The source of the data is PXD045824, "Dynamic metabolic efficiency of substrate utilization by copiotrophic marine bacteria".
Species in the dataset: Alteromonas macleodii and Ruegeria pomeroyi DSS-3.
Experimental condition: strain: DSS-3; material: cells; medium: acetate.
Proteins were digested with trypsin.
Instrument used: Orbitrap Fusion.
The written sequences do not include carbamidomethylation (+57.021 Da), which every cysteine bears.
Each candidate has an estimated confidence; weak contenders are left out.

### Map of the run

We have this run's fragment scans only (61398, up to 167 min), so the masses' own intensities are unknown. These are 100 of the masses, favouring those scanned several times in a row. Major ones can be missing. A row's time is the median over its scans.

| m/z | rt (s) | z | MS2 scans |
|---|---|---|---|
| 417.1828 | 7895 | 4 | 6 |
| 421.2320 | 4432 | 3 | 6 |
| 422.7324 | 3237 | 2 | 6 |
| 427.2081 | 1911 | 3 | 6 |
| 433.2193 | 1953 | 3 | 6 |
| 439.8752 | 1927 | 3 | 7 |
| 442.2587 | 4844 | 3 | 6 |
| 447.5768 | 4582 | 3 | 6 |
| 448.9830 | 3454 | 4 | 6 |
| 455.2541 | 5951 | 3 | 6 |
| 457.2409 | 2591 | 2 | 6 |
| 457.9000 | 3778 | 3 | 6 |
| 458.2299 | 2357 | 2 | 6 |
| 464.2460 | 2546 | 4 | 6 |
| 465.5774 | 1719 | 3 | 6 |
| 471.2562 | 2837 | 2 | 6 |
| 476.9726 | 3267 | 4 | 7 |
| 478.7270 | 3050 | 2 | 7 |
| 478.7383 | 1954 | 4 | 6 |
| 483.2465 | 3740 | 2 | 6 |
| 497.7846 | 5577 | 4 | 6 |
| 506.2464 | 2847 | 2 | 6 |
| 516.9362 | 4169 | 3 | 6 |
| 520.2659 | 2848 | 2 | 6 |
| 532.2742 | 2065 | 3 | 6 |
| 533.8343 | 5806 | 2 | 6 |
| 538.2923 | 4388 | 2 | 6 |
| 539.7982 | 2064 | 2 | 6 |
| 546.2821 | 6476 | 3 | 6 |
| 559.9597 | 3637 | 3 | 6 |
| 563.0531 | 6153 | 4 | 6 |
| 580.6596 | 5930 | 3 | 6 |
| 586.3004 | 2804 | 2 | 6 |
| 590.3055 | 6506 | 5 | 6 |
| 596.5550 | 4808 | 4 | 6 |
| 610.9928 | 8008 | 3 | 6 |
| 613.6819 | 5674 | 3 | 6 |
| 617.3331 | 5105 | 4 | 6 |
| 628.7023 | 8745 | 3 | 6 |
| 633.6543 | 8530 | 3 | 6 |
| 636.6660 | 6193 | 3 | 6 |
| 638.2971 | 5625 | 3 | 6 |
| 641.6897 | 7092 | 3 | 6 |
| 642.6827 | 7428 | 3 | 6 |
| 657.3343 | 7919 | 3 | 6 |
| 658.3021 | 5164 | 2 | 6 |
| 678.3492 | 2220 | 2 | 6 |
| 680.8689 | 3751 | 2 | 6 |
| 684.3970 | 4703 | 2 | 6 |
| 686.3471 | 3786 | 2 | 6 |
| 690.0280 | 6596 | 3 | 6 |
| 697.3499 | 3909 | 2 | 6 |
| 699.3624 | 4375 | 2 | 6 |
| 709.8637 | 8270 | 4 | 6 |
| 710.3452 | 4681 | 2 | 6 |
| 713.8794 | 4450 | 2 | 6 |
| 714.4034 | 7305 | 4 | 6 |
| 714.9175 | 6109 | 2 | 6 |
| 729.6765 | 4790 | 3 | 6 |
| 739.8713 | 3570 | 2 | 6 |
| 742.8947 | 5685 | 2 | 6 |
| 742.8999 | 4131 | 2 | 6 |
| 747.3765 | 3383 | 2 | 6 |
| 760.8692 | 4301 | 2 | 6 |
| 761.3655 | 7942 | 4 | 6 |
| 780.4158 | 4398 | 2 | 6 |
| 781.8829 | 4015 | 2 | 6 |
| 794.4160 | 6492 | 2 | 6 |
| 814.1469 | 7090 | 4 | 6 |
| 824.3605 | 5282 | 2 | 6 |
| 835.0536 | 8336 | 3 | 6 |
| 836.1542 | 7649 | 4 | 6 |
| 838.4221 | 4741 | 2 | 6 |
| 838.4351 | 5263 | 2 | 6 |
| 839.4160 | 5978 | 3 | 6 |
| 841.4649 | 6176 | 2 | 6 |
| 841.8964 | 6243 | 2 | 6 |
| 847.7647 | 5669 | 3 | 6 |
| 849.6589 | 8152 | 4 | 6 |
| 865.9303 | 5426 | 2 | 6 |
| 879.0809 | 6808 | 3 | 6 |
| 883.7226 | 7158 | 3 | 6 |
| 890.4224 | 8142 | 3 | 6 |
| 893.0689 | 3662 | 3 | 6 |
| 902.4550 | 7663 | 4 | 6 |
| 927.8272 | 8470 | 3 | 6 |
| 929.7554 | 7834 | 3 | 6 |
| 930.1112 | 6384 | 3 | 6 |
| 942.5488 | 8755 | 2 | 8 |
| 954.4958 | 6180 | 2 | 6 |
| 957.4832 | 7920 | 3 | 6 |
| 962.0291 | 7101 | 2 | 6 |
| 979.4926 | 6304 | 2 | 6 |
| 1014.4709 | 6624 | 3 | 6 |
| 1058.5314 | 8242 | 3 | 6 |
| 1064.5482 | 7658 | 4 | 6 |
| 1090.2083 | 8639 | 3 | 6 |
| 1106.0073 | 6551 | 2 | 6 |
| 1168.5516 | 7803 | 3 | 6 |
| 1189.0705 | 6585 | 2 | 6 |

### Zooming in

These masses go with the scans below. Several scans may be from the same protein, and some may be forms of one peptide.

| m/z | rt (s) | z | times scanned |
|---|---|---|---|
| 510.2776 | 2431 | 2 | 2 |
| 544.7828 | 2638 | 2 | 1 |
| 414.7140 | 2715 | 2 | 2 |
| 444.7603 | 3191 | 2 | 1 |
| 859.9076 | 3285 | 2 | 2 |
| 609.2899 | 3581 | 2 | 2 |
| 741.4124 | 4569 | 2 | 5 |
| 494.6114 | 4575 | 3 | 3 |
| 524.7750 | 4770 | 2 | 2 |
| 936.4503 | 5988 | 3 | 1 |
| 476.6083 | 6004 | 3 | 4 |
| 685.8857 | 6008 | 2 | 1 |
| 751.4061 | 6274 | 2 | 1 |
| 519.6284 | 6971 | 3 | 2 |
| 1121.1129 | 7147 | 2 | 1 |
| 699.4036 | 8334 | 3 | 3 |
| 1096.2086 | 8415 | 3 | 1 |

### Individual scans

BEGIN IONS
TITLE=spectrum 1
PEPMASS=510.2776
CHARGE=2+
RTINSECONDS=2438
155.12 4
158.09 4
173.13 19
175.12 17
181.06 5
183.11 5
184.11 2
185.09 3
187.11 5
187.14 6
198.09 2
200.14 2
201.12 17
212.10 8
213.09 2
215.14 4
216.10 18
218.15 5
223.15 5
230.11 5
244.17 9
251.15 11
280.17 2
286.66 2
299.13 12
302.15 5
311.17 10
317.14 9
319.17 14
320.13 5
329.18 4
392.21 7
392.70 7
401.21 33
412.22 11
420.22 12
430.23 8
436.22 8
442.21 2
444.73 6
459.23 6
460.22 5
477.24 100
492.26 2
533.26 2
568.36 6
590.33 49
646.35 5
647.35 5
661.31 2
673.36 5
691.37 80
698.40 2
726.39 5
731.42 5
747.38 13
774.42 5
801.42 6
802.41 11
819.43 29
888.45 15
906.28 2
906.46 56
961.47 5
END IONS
Peaks accounted for: 158.09: y1-NH3; 173.13: a2; 175.12: y1; 183.11: b2-H2O; 187.14: internal TL-CO; 198.09: internal SQ-H2O; 201.12: b2; 212.10: internal QT-H2O; 215.14: internal TL; 216.10: internal SQ; 230.11: internal QT; 286.66: y6-H2O^2; 299.13: internal SQT-H2O; 302.15: y3-NH3; 311.17: b3-H2O; 317.14: internal SQT; 319.17: y3; 329.18: b3; 401.21: y8-H2O^2; 412.22: b4-H2O; 420.22: y4; 430.23: b4; 444.73: y9-H2O^2; 459.23: y5-H2O; 460.22: y5-NH3; 477.24: y5; 590.33: y6; 673.36: y7-H2O; 691.37: y7; 801.42: y8-H2O; 802.41: y8-NH3; 819.43: y8; 888.45: y9-H2O; 906.46: y9
Peptide: ISQTLGTGSR 99%

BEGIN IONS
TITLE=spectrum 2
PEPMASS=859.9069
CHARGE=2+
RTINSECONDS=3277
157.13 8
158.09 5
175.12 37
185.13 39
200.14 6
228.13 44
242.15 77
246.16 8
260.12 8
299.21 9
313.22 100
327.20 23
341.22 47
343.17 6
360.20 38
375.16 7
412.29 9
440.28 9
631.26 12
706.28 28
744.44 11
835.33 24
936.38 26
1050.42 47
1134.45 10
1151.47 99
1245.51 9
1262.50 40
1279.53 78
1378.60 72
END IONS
Peaks accounted for: 157.13: a2; 158.09: y1-NH3; 175.12: y1; 185.13: b2; 200.14: internal VQ-CO; 228.13: internal VQ; 242.15: b3; 246.16: y2; 313.22: a4; 327.20: internal VVQ; 341.22: b4; 343.17: y3-NH3; 360.20: y3; 412.29: a5; 440.28: b5; 631.26: y11-H2O^2; 706.28: y6; 835.33: y7; 936.38: y8; 1050.42: y9; 1134.45: y10-NH3; 1151.47: y10; 1262.50: y11-NH3; 1279.53: y11; 1378.60: y12
Peptide: LAGVVQTNTECADNAR 99%

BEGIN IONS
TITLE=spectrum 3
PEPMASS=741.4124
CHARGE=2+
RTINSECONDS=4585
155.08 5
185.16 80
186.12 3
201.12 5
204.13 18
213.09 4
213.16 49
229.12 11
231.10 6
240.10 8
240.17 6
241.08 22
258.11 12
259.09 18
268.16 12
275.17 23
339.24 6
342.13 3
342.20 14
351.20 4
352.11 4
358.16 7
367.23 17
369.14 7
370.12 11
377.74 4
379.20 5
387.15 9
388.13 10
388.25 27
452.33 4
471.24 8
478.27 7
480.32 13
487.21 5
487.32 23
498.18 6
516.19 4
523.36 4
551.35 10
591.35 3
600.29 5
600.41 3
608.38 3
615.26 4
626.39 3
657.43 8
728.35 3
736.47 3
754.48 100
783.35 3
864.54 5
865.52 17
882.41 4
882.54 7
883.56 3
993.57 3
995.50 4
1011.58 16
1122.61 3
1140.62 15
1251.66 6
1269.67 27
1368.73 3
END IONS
Peaks accounted for: 155.08: internal PG; 185.16: a2; 186.12: y2-H2O; 201.12: internal VE-CO; 204.13: y2; 213.16: b2; 229.12: internal VE; 231.10: internal EE-CO; 240.10: internal EQ-H2O; 241.08: internal EE-H2O; 258.11: internal EQ; 259.09: internal EE; 268.16: internal PGI; 275.17: y3; 342.20: b3; 358.16: internal VEE; 367.23: internal PGIV; 369.14: internal EEQ-H2O; 370.12: internal EEE-H2O; 377.74: y8^2; 387.15: internal EEQ; 388.13: internal EEE; 388.25: y4; 471.24: b4; 480.32: internal PGIVL; 487.32: y5; 516.19: internal EEEQ; 551.35: internal PGIVLA; 600.29: b5; 600.41: y6; 657.43: y7; 728.35: b6; 754.48: y8; 865.52: y9-NH3; 882.41: b8; 882.54: y9; 993.57: y10-H2O; 995.50: b9; 1011.58: y10; 1122.61: y11-H2O; 1140.62: y11; 1251.66: y12-H2O; 1269.67: y12; 1368.73: y13
Peptide: IVEEEQPGIVLAGK 99%

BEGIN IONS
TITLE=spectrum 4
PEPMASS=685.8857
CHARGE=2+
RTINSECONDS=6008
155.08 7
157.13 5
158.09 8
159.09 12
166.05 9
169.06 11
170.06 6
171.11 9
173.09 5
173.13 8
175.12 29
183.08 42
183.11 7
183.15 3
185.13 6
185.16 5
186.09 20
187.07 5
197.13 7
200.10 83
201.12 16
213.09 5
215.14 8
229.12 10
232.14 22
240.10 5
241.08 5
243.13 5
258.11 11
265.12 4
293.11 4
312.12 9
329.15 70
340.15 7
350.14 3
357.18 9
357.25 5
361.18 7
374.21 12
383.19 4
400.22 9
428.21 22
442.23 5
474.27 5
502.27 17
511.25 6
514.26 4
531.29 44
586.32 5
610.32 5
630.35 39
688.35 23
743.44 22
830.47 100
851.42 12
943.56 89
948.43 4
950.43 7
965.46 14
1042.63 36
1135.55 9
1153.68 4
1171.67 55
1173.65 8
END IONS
Peaks accounted for: 158.09: y1-NH3; 169.06: internal EG-H2O; 171.11: internal GL; 173.13: internal IS-CO; 175.12: y1; 183.08: b2-NH3; 183.11: internal IS-H2O; 187.07: internal EG; 200.10: b2; 201.12: internal IS; 215.14: internal LE-CO; 229.12: internal EV; 232.14: y2; 240.10: internal QE-H2O; 243.13: internal LE; 258.11: internal QE; 312.12: b3-NH3; 329.15: b3; 357.18: internal QEV; 361.18: y3; 400.22: a4; 428.21: b4; 474.27: y4; 514.26: y5-NH3; 531.29: y5; 610.32: b6-H2O; 630.35: y6; 743.44: y7; 830.47: y8; 943.56: y9; 1042.63: y10; 1171.67: y11
Peptide: AQEVISLVGLEGR 99%
Looks chimeric with: GQYEGADSLGLNYWQAQR/3 at m/z 685.99, with 186.09: b2; 374.21: y3; 502.27: y4; 688.35: y5; 851.42: y6; 965.46: y7

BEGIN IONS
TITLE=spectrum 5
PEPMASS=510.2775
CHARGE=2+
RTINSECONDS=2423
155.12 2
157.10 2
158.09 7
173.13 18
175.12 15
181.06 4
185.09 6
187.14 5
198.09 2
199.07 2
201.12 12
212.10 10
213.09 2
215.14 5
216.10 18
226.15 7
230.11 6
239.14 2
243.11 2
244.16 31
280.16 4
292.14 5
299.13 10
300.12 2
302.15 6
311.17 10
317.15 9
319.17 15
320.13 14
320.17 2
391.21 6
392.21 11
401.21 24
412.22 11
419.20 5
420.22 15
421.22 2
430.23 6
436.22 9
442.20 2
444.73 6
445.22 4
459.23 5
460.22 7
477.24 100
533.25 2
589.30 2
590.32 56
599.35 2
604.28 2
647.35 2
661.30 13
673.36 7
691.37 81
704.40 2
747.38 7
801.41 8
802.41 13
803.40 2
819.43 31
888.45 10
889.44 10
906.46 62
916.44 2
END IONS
The same precursor as scan 1 and at about the same time. Shared peaks include that scan's y1, y3, y4, y5, y6, y7, y8 and y9.
Peaks accounted for: 158.09: y1-NH3; 173.13: a2; 175.12: y1; 187.14: internal TL-CO; 198.09: internal SQ-H2O; 201.12: b2; 212.10: internal QT-H2O; 215.14: internal TL; 216.10: internal SQ; 230.11: internal QT; 299.13: internal SQT-H2O; 302.15: y3-NH3; 311.17: b3-H2O; 317.15: internal SQT; 319.17: y3; 401.21: y8-H2O^2; 412.22: b4-H2O; 420.22: y4; 430.23: b4; 444.73: y9-H2O^2; 445.22: y9-NH3^2; 459.23: y5-H2O; 460.22: y5-NH3; 477.24: y5; 590.32: y6; 673.36: y7-H2O; 691.37: y7; 801.41: y8-H2O; 802.41: y8-NH3; 819.43: y8; 888.45: y9-H2O; 889.44: y9-NH3; 906.46: y9
Peptide: ISQTLGTGSR 99%

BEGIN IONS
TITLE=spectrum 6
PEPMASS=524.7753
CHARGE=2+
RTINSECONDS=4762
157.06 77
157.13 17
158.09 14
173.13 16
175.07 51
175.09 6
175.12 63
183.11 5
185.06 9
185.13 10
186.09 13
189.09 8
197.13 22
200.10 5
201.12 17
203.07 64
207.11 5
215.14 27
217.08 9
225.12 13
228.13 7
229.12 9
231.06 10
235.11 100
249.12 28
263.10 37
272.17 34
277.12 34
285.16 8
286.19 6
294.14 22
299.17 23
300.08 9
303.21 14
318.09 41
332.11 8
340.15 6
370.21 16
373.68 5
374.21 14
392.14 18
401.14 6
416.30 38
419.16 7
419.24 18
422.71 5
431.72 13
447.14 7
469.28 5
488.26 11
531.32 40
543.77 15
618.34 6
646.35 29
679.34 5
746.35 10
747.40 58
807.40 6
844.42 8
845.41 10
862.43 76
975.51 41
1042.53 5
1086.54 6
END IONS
Peaks accounted for: 158.09: y1-NH3; 175.12: y1; 225.12: b2-NH3; 370.21: b3; 679.34: y5; 807.40: y6
Peptide: QLQDEFLR 35%; else ALNAVQASFQ 30%
The evidence is split between these peptides.
Looks chimeric with: SDDFELDTDDLKR/3 at m/z 523.57, with 203.07: b2; 303.21: y2; 318.09: b3; 416.30: y3; 531.32: y4; 646.35: y5; 747.40: y6; 862.43: y7; 975.51: y8

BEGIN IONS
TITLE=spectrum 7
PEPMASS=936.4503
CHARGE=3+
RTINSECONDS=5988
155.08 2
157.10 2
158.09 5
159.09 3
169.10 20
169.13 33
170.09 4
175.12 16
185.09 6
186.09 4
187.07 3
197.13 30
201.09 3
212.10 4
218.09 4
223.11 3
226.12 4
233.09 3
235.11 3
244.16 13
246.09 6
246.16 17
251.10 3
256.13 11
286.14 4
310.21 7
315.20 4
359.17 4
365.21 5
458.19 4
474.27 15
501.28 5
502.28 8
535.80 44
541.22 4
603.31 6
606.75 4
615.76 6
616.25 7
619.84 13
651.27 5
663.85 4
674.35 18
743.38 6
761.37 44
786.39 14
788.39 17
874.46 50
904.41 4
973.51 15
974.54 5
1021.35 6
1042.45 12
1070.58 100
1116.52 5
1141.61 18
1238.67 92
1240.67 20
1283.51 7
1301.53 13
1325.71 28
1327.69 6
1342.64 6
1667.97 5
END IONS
Peaks accounted for: no ion series assigned
Peptide: not identified

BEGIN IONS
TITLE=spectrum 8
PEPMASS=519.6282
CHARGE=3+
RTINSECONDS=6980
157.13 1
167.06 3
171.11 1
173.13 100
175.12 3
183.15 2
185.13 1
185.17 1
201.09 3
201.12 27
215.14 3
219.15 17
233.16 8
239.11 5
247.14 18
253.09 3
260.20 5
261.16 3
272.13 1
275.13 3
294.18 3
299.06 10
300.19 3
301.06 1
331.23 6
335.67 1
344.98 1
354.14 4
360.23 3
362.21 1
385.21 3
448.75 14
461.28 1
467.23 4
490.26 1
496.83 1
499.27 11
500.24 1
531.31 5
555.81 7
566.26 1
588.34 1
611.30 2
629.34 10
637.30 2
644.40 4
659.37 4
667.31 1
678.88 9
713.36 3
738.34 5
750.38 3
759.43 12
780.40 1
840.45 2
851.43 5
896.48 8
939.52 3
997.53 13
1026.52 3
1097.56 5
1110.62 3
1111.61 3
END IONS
Peaks accounted for: 157.13: internal IA-CO; 173.13: a2; 185.13: internal IA; 201.09: internal AE; 201.12: b2; 215.14: internal IT; 219.15: internal VF-CO; 233.16: internal FI-CO; 239.11: internal TH; 247.14: internal VF; 253.09: internal HD; 260.20: y2; 261.16: internal FI; 272.13: internal AEA; 300.19: b3; 331.23: y3; 354.14: internal THD; 360.23: internal IVF; 362.21: internal FIT; 385.21: internal IAEA; 448.75: y8^2; 461.28: internal VFIT; 467.23: internal ITHD; 490.26: y9-H2O^2; 499.27: y9^2; 531.31: y5; 555.81: y10^2; 629.34: y11^2; 644.40: y6; 678.88: y12^2; 759.43: y7; 896.48: y8; 997.53: y9; 1110.62: y10
Peptide: SIVFITHDIAEALK 99%

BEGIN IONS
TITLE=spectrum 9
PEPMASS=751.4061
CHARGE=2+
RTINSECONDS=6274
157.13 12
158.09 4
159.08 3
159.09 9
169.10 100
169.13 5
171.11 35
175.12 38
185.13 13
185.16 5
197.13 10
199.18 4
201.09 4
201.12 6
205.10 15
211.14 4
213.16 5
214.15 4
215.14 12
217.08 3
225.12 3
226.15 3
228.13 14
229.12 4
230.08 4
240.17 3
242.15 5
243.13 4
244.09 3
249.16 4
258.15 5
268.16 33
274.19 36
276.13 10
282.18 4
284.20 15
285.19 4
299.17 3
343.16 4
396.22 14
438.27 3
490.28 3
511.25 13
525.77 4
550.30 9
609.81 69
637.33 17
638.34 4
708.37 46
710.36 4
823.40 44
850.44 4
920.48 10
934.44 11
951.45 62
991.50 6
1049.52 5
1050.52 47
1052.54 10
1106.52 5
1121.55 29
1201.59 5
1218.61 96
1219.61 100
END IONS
Peaks accounted for: 158.09: y1-NH3; 159.08: internal AS; 169.10: internal PA; 171.11: b2; 175.12: y1; 201.12: internal EV-CO; 211.14: internal IP; 228.13: internal VQ; 229.12: internal EV; 244.09: internal QD; 268.16: internal PAV; 274.19: y2; 282.18: internal IPA; 284.20: b3; 299.17: internal AVQ; 343.16: internal VQD; 396.22: internal PAVQ; 511.25: internal PAVQD; 525.77: y9^2; 550.30: y4; 609.81: y11^2; 637.33: y5; 708.37: y6; 823.40: y7; 951.45: y8; 1050.52: y9; 1121.55: y10; 1201.59: y11-NH3; 1218.61: y11; 1219.61: y11+i
Peptide: GLIPAVQDASFEVR 99%

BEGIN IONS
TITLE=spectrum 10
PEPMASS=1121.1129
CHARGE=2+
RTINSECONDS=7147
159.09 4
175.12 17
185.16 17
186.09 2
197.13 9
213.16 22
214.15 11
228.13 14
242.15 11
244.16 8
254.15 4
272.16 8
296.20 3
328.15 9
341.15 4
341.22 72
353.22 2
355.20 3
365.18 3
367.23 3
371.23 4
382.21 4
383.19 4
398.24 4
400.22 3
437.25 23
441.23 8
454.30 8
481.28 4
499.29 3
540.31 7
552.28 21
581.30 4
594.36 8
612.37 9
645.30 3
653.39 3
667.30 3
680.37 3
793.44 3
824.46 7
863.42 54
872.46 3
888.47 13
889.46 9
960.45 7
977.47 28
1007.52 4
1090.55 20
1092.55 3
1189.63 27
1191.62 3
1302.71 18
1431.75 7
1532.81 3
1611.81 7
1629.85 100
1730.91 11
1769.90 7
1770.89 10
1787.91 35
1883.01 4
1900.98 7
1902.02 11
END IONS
Peaks accounted for: 175.12: y1; 185.16: a2; 197.13: internal PV; 213.16: b2; 214.15: internal QI-CO; 228.13: internal VQ; 242.15: internal QI; 254.15: internal IGT-H2O; 272.16: internal IGT; 328.15: internal PTE; 341.22: b3; 398.24: internal VQIG; 400.22: internal QIGT; 437.25: y3; 441.23: internal PTEI; 454.30: b4; 540.31: internal PTEIV; 552.28: y4; 594.36: b6-H2O; 612.37: b6; 653.39: internal PTEIVL; 667.30: y5; 793.44: b8-NH3; 863.42: y7; 960.45: y8-NH3; 977.47: y8; 1090.55: y9; 1189.63: y10; 1302.71: y11; 1431.75: y12; 1629.85: y14; 1730.91: y15; 1769.90: y16-H2O; 1770.89: y16-NH3; 1787.91: y16
Peptide: IVQIGTPTEIVLNPVDDYVR 99%

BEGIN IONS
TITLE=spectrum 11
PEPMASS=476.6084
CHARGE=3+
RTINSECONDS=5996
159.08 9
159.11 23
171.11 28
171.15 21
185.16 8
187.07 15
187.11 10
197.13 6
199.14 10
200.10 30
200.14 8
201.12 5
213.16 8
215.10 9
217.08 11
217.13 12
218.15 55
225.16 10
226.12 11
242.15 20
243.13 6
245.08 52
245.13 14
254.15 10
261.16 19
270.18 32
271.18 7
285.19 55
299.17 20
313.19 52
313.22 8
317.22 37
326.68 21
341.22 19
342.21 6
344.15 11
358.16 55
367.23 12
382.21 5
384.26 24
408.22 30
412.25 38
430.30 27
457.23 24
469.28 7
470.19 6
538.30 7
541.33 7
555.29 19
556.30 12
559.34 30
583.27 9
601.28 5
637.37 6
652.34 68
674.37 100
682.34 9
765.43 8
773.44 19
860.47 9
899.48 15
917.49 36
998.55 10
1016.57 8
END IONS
Peaks accounted for: 159.11: y3^2; 200.10: b3; 200.14: y2-H2O; 201.12: y2-NH3; 218.15: y2; 242.15: internal AGI; 270.18: internal GIV; 285.19: a4; 313.19: b4; 317.22: y3; 341.22: internal AGIV; 344.15: internal VDE; 358.16: internal DEL; 384.26: a5; 412.25: b5; 430.30: y4; 457.23: internal VDEL; 541.33: y5-H2O; 559.34: y5; 637.37: b8-H2O; 674.37: y6; 773.44: y7; 860.47: y8; 899.48: y9-H2O; 917.49: y9; 998.55: y10-H2O; 1016.57: y10
Peptide: AAGIVVGSVDELVAK 99%
Looks chimeric with: ADLPFFGGK/2 at m/z 476.25, with 187.07: b2; 261.16: y3; 408.22: y4; 555.29: y5; 652.34: y6; 765.43: y7

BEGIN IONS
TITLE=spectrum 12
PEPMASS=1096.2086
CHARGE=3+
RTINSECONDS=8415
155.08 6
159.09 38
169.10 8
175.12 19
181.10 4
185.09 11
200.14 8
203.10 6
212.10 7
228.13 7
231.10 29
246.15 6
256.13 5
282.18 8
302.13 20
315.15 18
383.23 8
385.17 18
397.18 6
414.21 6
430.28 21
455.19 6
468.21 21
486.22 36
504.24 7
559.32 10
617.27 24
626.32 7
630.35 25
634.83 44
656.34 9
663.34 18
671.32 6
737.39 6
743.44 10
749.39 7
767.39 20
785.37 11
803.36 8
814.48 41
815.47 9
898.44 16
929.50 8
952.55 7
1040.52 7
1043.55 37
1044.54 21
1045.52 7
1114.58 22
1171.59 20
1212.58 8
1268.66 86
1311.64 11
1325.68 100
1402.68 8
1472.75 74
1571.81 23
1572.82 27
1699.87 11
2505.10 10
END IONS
Peaks accounted for: 155.08: internal GP; 159.09: W immonium; 169.10: internal PA; 175.12: y1; 200.14: internal NL-CO; 203.10: a2; 212.10: internal GPG; 228.13: internal NL; 231.10: b2; 246.15: y2; 282.18: internal PAI; 302.13: b3; 315.15: internal WQ; 383.23: internal TPAI; 385.17: b4-H2O; 414.21: internal NLW; 430.28: y4; 455.19: internal PGAND; 486.22: b5-H2O; 504.24: b5; 559.32: y5; 626.32: y13-NH3^2; 630.35: y6; 634.83: y13^2; 663.34: y14^2; 743.44: y7; 767.39: b8-H2O; 814.48: y8; 929.50: y9; 1043.55: y10; 1114.58: y11; 1171.59: y12; 1268.66: y13; 1325.68: y14; 1472.75: y15; 1571.81: y16; 1572.82: y16+i; 1699.87: y17
Peptide: TEATTPAITCQNLWQVFGPGANDALAEALAR 99%

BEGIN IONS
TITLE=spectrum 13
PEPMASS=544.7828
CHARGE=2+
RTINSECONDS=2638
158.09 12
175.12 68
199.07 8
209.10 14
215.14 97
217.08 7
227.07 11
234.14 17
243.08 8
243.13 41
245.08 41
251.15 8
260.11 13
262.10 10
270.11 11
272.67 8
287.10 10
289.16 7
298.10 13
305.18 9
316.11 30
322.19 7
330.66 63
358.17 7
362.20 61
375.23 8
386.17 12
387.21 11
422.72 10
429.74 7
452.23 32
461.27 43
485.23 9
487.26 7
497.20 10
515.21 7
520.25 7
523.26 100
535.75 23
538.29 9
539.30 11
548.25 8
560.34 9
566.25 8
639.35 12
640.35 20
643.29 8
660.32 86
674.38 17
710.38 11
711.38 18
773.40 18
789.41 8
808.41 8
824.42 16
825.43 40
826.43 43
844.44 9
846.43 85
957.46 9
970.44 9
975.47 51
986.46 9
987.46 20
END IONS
Peaks accounted for: 215.14: a2; 234.14: y2; 243.13: b2; 287.10: internal GDN; 305.18: y3; 362.20: y4; 386.17: internal GDNV; 461.27: y5; 560.34: y6; 674.38: y7; 789.41: y8; 846.43: y9; 957.46: y10-H2O; 975.47: y10
Peptide: IEGDNVVGASK 99%
Looks chimeric with: EDALHAYNR/2 at m/z 544.76, with 175.12: y1; 245.08: b2; 289.16: y2; 316.11: b3; 452.23: y3; 523.26: y4; 566.25: b5; 660.32: y5; 773.40: y6; 844.44: y7

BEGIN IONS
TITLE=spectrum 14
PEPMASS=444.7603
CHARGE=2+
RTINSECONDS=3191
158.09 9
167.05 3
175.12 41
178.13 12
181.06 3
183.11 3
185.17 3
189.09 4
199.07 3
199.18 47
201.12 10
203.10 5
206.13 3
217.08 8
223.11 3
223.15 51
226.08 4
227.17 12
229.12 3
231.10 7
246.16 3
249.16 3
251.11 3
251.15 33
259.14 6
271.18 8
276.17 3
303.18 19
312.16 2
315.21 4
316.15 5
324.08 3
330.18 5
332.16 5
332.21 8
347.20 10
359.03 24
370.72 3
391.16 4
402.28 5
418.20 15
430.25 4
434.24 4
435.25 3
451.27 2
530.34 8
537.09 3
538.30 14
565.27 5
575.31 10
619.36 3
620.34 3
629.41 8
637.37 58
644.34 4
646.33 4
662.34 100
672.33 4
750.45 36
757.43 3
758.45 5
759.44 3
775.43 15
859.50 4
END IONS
Peaks accounted for: 158.09: y1-NH3; 175.12: y1; 199.18: a2; 227.17: b2; 259.14: y2-NH3; 276.17: y2; 316.15: internal SEV; 330.18: y3-NH3; 347.20: y3; 575.31: y5; 644.34: y6-H2O; 662.34: y6; 757.43: y7-H2O; 775.43: y7
Peptide: LLSEVATR 95%
Looks chimeric with: ENDLTEVQVKR/3 at m/z 444.24, with 402.28: y3; 530.34: y4; 629.41: y5; 758.45: y6; 859.50: y7

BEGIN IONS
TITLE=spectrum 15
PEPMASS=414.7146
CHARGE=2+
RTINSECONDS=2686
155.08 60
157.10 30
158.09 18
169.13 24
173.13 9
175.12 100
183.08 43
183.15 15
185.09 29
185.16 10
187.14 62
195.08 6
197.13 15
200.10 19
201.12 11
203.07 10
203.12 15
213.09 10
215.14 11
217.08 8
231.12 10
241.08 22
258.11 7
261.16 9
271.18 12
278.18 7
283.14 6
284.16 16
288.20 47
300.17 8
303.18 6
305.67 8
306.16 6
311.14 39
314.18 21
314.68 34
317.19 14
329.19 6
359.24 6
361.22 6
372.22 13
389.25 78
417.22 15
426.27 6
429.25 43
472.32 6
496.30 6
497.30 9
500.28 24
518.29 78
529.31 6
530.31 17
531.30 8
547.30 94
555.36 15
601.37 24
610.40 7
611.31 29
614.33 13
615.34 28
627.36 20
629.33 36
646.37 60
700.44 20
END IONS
Peaks accounted for: 155.08: a2; 158.09: y1-NH3; 175.12: y1; 183.08: b2; 271.18: y2-NH3; 283.14: a3; 288.20: y2; 311.14: b3; 314.68: y5-H2O^2; 389.25: y3; 500.28: y4-H2O; 518.29: y4; 629.33: y5-NH3
Peptide: (pyro)-QAQETLR 99%

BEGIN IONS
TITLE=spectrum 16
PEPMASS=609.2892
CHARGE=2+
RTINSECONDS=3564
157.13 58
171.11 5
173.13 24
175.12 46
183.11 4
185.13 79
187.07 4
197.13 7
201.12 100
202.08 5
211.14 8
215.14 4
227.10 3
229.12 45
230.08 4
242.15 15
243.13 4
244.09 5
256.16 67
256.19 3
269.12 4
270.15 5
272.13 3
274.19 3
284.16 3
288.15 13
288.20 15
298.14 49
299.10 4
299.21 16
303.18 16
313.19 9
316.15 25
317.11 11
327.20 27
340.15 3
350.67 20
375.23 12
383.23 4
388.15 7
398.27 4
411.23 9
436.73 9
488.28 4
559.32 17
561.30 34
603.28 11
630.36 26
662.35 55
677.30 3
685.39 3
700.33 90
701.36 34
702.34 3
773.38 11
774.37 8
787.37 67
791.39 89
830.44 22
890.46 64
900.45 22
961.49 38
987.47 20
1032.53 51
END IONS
Peaks accounted for: 175.12: y1; 202.08: b3; 288.20: y2; 299.10: b4-H2O; 317.11: b4; 388.15: b5; 488.28: y4; 559.32: y5; 630.36: y6; 830.44: y8
Peptide: SGGDAEAAAAELR 90%
Looks chimeric with: DLSLSPGNEQR/2 at m/z 608.30, with 229.12: b2; 303.18: y2; 316.15: b3; 603.28: y5; 700.33: y6; 787.37: y7; 900.45: y8

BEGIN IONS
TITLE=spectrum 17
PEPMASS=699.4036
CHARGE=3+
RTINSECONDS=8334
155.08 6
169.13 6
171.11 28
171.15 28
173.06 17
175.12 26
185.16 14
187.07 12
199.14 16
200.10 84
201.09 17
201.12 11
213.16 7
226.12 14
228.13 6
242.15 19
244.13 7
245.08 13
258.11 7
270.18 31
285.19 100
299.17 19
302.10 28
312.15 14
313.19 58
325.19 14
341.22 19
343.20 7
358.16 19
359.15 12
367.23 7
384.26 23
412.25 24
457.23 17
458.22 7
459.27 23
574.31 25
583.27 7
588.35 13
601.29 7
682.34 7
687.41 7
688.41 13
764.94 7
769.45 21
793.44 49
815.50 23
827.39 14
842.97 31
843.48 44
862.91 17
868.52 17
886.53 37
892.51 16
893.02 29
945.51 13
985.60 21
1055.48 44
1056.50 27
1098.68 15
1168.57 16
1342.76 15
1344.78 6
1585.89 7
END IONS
Relative to scan 11, this peptide measures about 668.39 Da heavier. Shared peaks include that scan's b3, b4 and b5. Moved by the same mass: that scan's y2 to 886.53 (y9 here), y3 to 985.60 (y10 here), y4 to 1098.68 (y11 here), y6 to 1342.76 (y13 here), y9 to 1585.89 (y16 here).
Peaks accounted for: 171.11: y2-H2O; 200.10: b3; 226.12: internal VGS-H2O; 228.13: y3-H2O; 242.15: internal AGI; 244.13: internal VGS; 258.11: internal EAG; 270.18: internal GIV; 285.19: a4; 299.17: y4-H2O; 313.19: b4; 341.22: internal AGIV; 343.20: internal VVGS; 358.16: internal DEL; 359.15: internal GSVD; 384.26: a5; 412.25: b5; 457.23: internal VDEL; 574.31: y6; 687.41: y7; 764.94: y15^2; 793.44: y16^2; 815.50: y8; 842.97: y17^2; 843.48: y17^2+i; 868.52: y9-H2O; 886.53: y9; 892.51: y18^2; 893.02: y18^2+i; 985.60: y10; 1098.68: y11; 1342.76: y13; 1585.89: y16
Peptide: AAGIVVGSVDELVAKLKEAGAV 99%

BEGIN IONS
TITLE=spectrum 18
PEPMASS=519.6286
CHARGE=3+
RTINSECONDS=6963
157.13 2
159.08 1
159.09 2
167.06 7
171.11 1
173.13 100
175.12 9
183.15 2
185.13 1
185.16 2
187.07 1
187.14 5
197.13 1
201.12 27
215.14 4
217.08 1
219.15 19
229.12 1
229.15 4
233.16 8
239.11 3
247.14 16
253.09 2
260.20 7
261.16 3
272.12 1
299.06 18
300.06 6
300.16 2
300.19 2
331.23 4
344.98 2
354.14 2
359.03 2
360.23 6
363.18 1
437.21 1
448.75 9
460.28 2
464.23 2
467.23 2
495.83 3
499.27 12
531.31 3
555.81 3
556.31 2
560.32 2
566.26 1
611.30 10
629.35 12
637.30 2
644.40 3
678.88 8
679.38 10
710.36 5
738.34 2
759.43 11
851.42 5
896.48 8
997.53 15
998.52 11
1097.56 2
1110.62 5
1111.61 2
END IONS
Same precursor as scan 8 and at about the same time. Shared peaks include scan 8's y8, y8^2, y9, y9^2, y10, y10^2, y11^2 and y12^2.
Peaks accounted for: 157.13: internal IA-CO; 173.13: a2; 185.13: internal IA; 187.14: internal IT-CO; 197.13: internal IT-H2O; 201.12: b2; 215.14: internal IT; 219.15: internal VF-CO; 229.12: internal DI; 233.16: internal FI-CO; 239.11: internal TH; 247.14: internal VF; 253.09: internal HD; 260.20: y2; 261.16: internal FI; 272.12: internal AEA; 300.16: internal DIA; 300.19: b3; 331.23: y3; 354.14: internal THD; 360.23: internal IVF; 448.75: y8^2; 460.28: y4; 467.23: internal ITHD; 499.27: y9^2; 531.31: y5; 555.81: y10^2; 629.35: y11^2; 644.40: y6; 678.88: y12^2; 679.38: y12^2+i; 759.43: y7; 896.48: y8; 997.53: y9; 1110.62: y10
Peptide: SIVFITHDIAEALK 99%

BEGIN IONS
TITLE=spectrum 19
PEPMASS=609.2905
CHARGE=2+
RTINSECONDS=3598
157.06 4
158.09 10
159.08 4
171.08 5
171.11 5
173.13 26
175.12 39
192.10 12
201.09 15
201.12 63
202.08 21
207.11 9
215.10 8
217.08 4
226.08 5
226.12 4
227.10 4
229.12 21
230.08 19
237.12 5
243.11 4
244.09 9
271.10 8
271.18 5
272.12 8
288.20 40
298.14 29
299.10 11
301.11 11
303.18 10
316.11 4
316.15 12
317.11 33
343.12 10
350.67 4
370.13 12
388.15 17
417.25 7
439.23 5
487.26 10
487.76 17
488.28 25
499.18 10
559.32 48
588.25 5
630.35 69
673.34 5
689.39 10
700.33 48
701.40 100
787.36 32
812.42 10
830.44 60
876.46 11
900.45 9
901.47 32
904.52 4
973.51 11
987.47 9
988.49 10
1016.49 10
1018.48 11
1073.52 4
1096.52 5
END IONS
The same precursor as scan 16. The peaks in common include that scan's b4, b5, y1, y2, y4, y5, y6 and y8.
Peaks accounted for: 158.09: y1-NH3; 175.12: y1; 201.09: internal AE; 202.08: b3; 230.08: internal GGD; 244.09: internal GDA; 271.18: y2-NH3; 272.12: internal AEA; 288.20: y2; 299.10: b4-H2O; 301.11: internal GGDA; 316.11: internal DAE; 317.11: b4; 370.13: b5-H2O; 388.15: b5; 417.25: y3; 488.28: y4; 499.18: b6-H2O; 559.32: y5; 630.35: y6; 701.40: y7; 812.42: y8-H2O; 830.44: y8; 901.47: y9; 1016.49: y10; 1073.52: y11
Peptide: SGGDAEAAAAELR 99%
Looks chimeric with: DLSLSPGNEQR/2 at m/z 608.30, with 229.12: b2; 303.18: y2; 316.15: b3; 700.33: y6; 787.36: y7; 900.45: y8

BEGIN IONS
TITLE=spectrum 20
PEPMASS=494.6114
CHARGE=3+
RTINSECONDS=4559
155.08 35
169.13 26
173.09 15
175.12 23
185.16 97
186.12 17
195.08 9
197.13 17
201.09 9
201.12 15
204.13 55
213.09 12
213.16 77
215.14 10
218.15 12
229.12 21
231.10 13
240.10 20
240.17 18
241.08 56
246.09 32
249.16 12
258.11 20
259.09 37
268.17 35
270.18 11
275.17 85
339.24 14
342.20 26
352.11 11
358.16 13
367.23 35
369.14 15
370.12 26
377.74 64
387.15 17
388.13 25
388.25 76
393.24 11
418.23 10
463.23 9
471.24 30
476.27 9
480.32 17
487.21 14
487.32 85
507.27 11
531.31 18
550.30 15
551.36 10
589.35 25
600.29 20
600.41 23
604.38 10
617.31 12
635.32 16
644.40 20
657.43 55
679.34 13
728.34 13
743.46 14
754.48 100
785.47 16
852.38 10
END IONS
The same neutral mass as scan 3, in a different charge state and at about the same time. Recurring here: that scan's y2, y3, y4, y5, y6, y7, y8 and y8^2.
Peaks accounted for: 155.08: internal PG; 185.16: a2; 186.12: y2-H2O; 201.12: internal VE-CO; 204.13: y2; 213.16: b2; 229.12: internal VE; 231.10: internal EE-CO; 240.10: internal EQ-H2O; 241.08: internal EE-H2O; 258.11: internal EQ; 259.09: internal EE; 268.17: internal PGI; 270.18: internal GIV; 275.17: y3; 342.20: b3; 358.16: internal VEE; 367.23: internal PGIV; 369.14: internal EEQ-H2O; 370.12: internal EEE-H2O; 377.74: y8^2; 387.15: internal EEQ; 388.13: internal EEE; 388.25: y4; 471.24: b4; 480.32: internal PGIVL; 487.32: y5; 551.36: internal PGIVLA; 600.29: b5; 600.41: y6; 657.43: y7; 728.34: b6; 754.48: y8
Peptide: IVEEEQPGIVLAGK 99%

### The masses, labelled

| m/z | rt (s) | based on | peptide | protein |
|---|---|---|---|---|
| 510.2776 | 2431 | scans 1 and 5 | ISQTLGTGSR | 3-dehydroquinate dehydratase (Q5LUB9) |
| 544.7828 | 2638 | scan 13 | IEGDNVVGASK | Quaternary amine transport ATP-binding protein (Q5LUC2) |
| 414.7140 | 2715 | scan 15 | (pyro)-QAQETLR | etfB |
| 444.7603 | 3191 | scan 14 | LLSEVATR | 3-dehydroquinate dehydratase (Q5LUB9) |
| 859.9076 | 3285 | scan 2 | LAGVVQTNTECADNAR | 3-dehydroquinate dehydratase (Q5LUB9) |
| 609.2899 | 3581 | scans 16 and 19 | SGGDAEAAAAELR | Quaternary amine transport ATP-binding protein (Q5LUC2) |
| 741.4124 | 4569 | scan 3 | IVEEEQPGIVLAGK | etfB |
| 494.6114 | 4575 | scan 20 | IVEEEQPGIVLAGK | etfB |
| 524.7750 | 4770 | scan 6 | QLQDEFLR (only a guess) | Quaternary amine transport ATP-binding protein (Q5LUC2), if the peptide is right |
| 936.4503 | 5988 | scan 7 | not assigned | - |
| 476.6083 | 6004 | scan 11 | AAGIVVGSVDELVAK | etfB |
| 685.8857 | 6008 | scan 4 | AQEVISLVGLEGR | Quaternary amine transport ATP-binding protein (Q5LUC2) |
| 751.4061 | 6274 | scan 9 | GLIPAVQDASFEVR | Quaternary amine transport ATP-binding protein (Q5LUC2) |
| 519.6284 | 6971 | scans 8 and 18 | SIVFITHDIAEALK | Quaternary amine transport ATP-binding protein (Q5LUC2) |
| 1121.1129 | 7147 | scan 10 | IVQIGTPTEIVLNPVDDYVR | Quaternary amine transport ATP-binding protein (Q5LUC2) |
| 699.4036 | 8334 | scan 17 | AAGIVVGSVDELVAKLKEAGAV | etfB |
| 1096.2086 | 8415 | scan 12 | TEATTPAITCQNLWQVFGPGANDALAEALAR | Quaternary amine transport ATP-binding protein (Q5LUC2) |

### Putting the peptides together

- Scans 1, 2, 5 and 14: 3 peptides of 3-dehydroquinate dehydratase (SPO1135, Q5LUB9). These scans cover residues 27-34, 42-57 and 73-82 of its 183 residues.
- Scans 3, 11, 15, 17 and 20: 4 peptides of Electron transfer flavoprotein subunit beta (etfB, Q5LVI1). These scans cover residues 67-73, 108-121 and 231-252 of its 252 residues.
- Scans 4, 8, 9, 10, 12, 13, 16, 18 and 19: 7 peptides of Quaternary amine transport ATP-binding protein (SPO1132, Q5LUC2). These scans cover residues 2-45, 48-61, 96-106, 154-166, 226-239 and 252-271 of its 350 residues. Scan 6 may belong here too.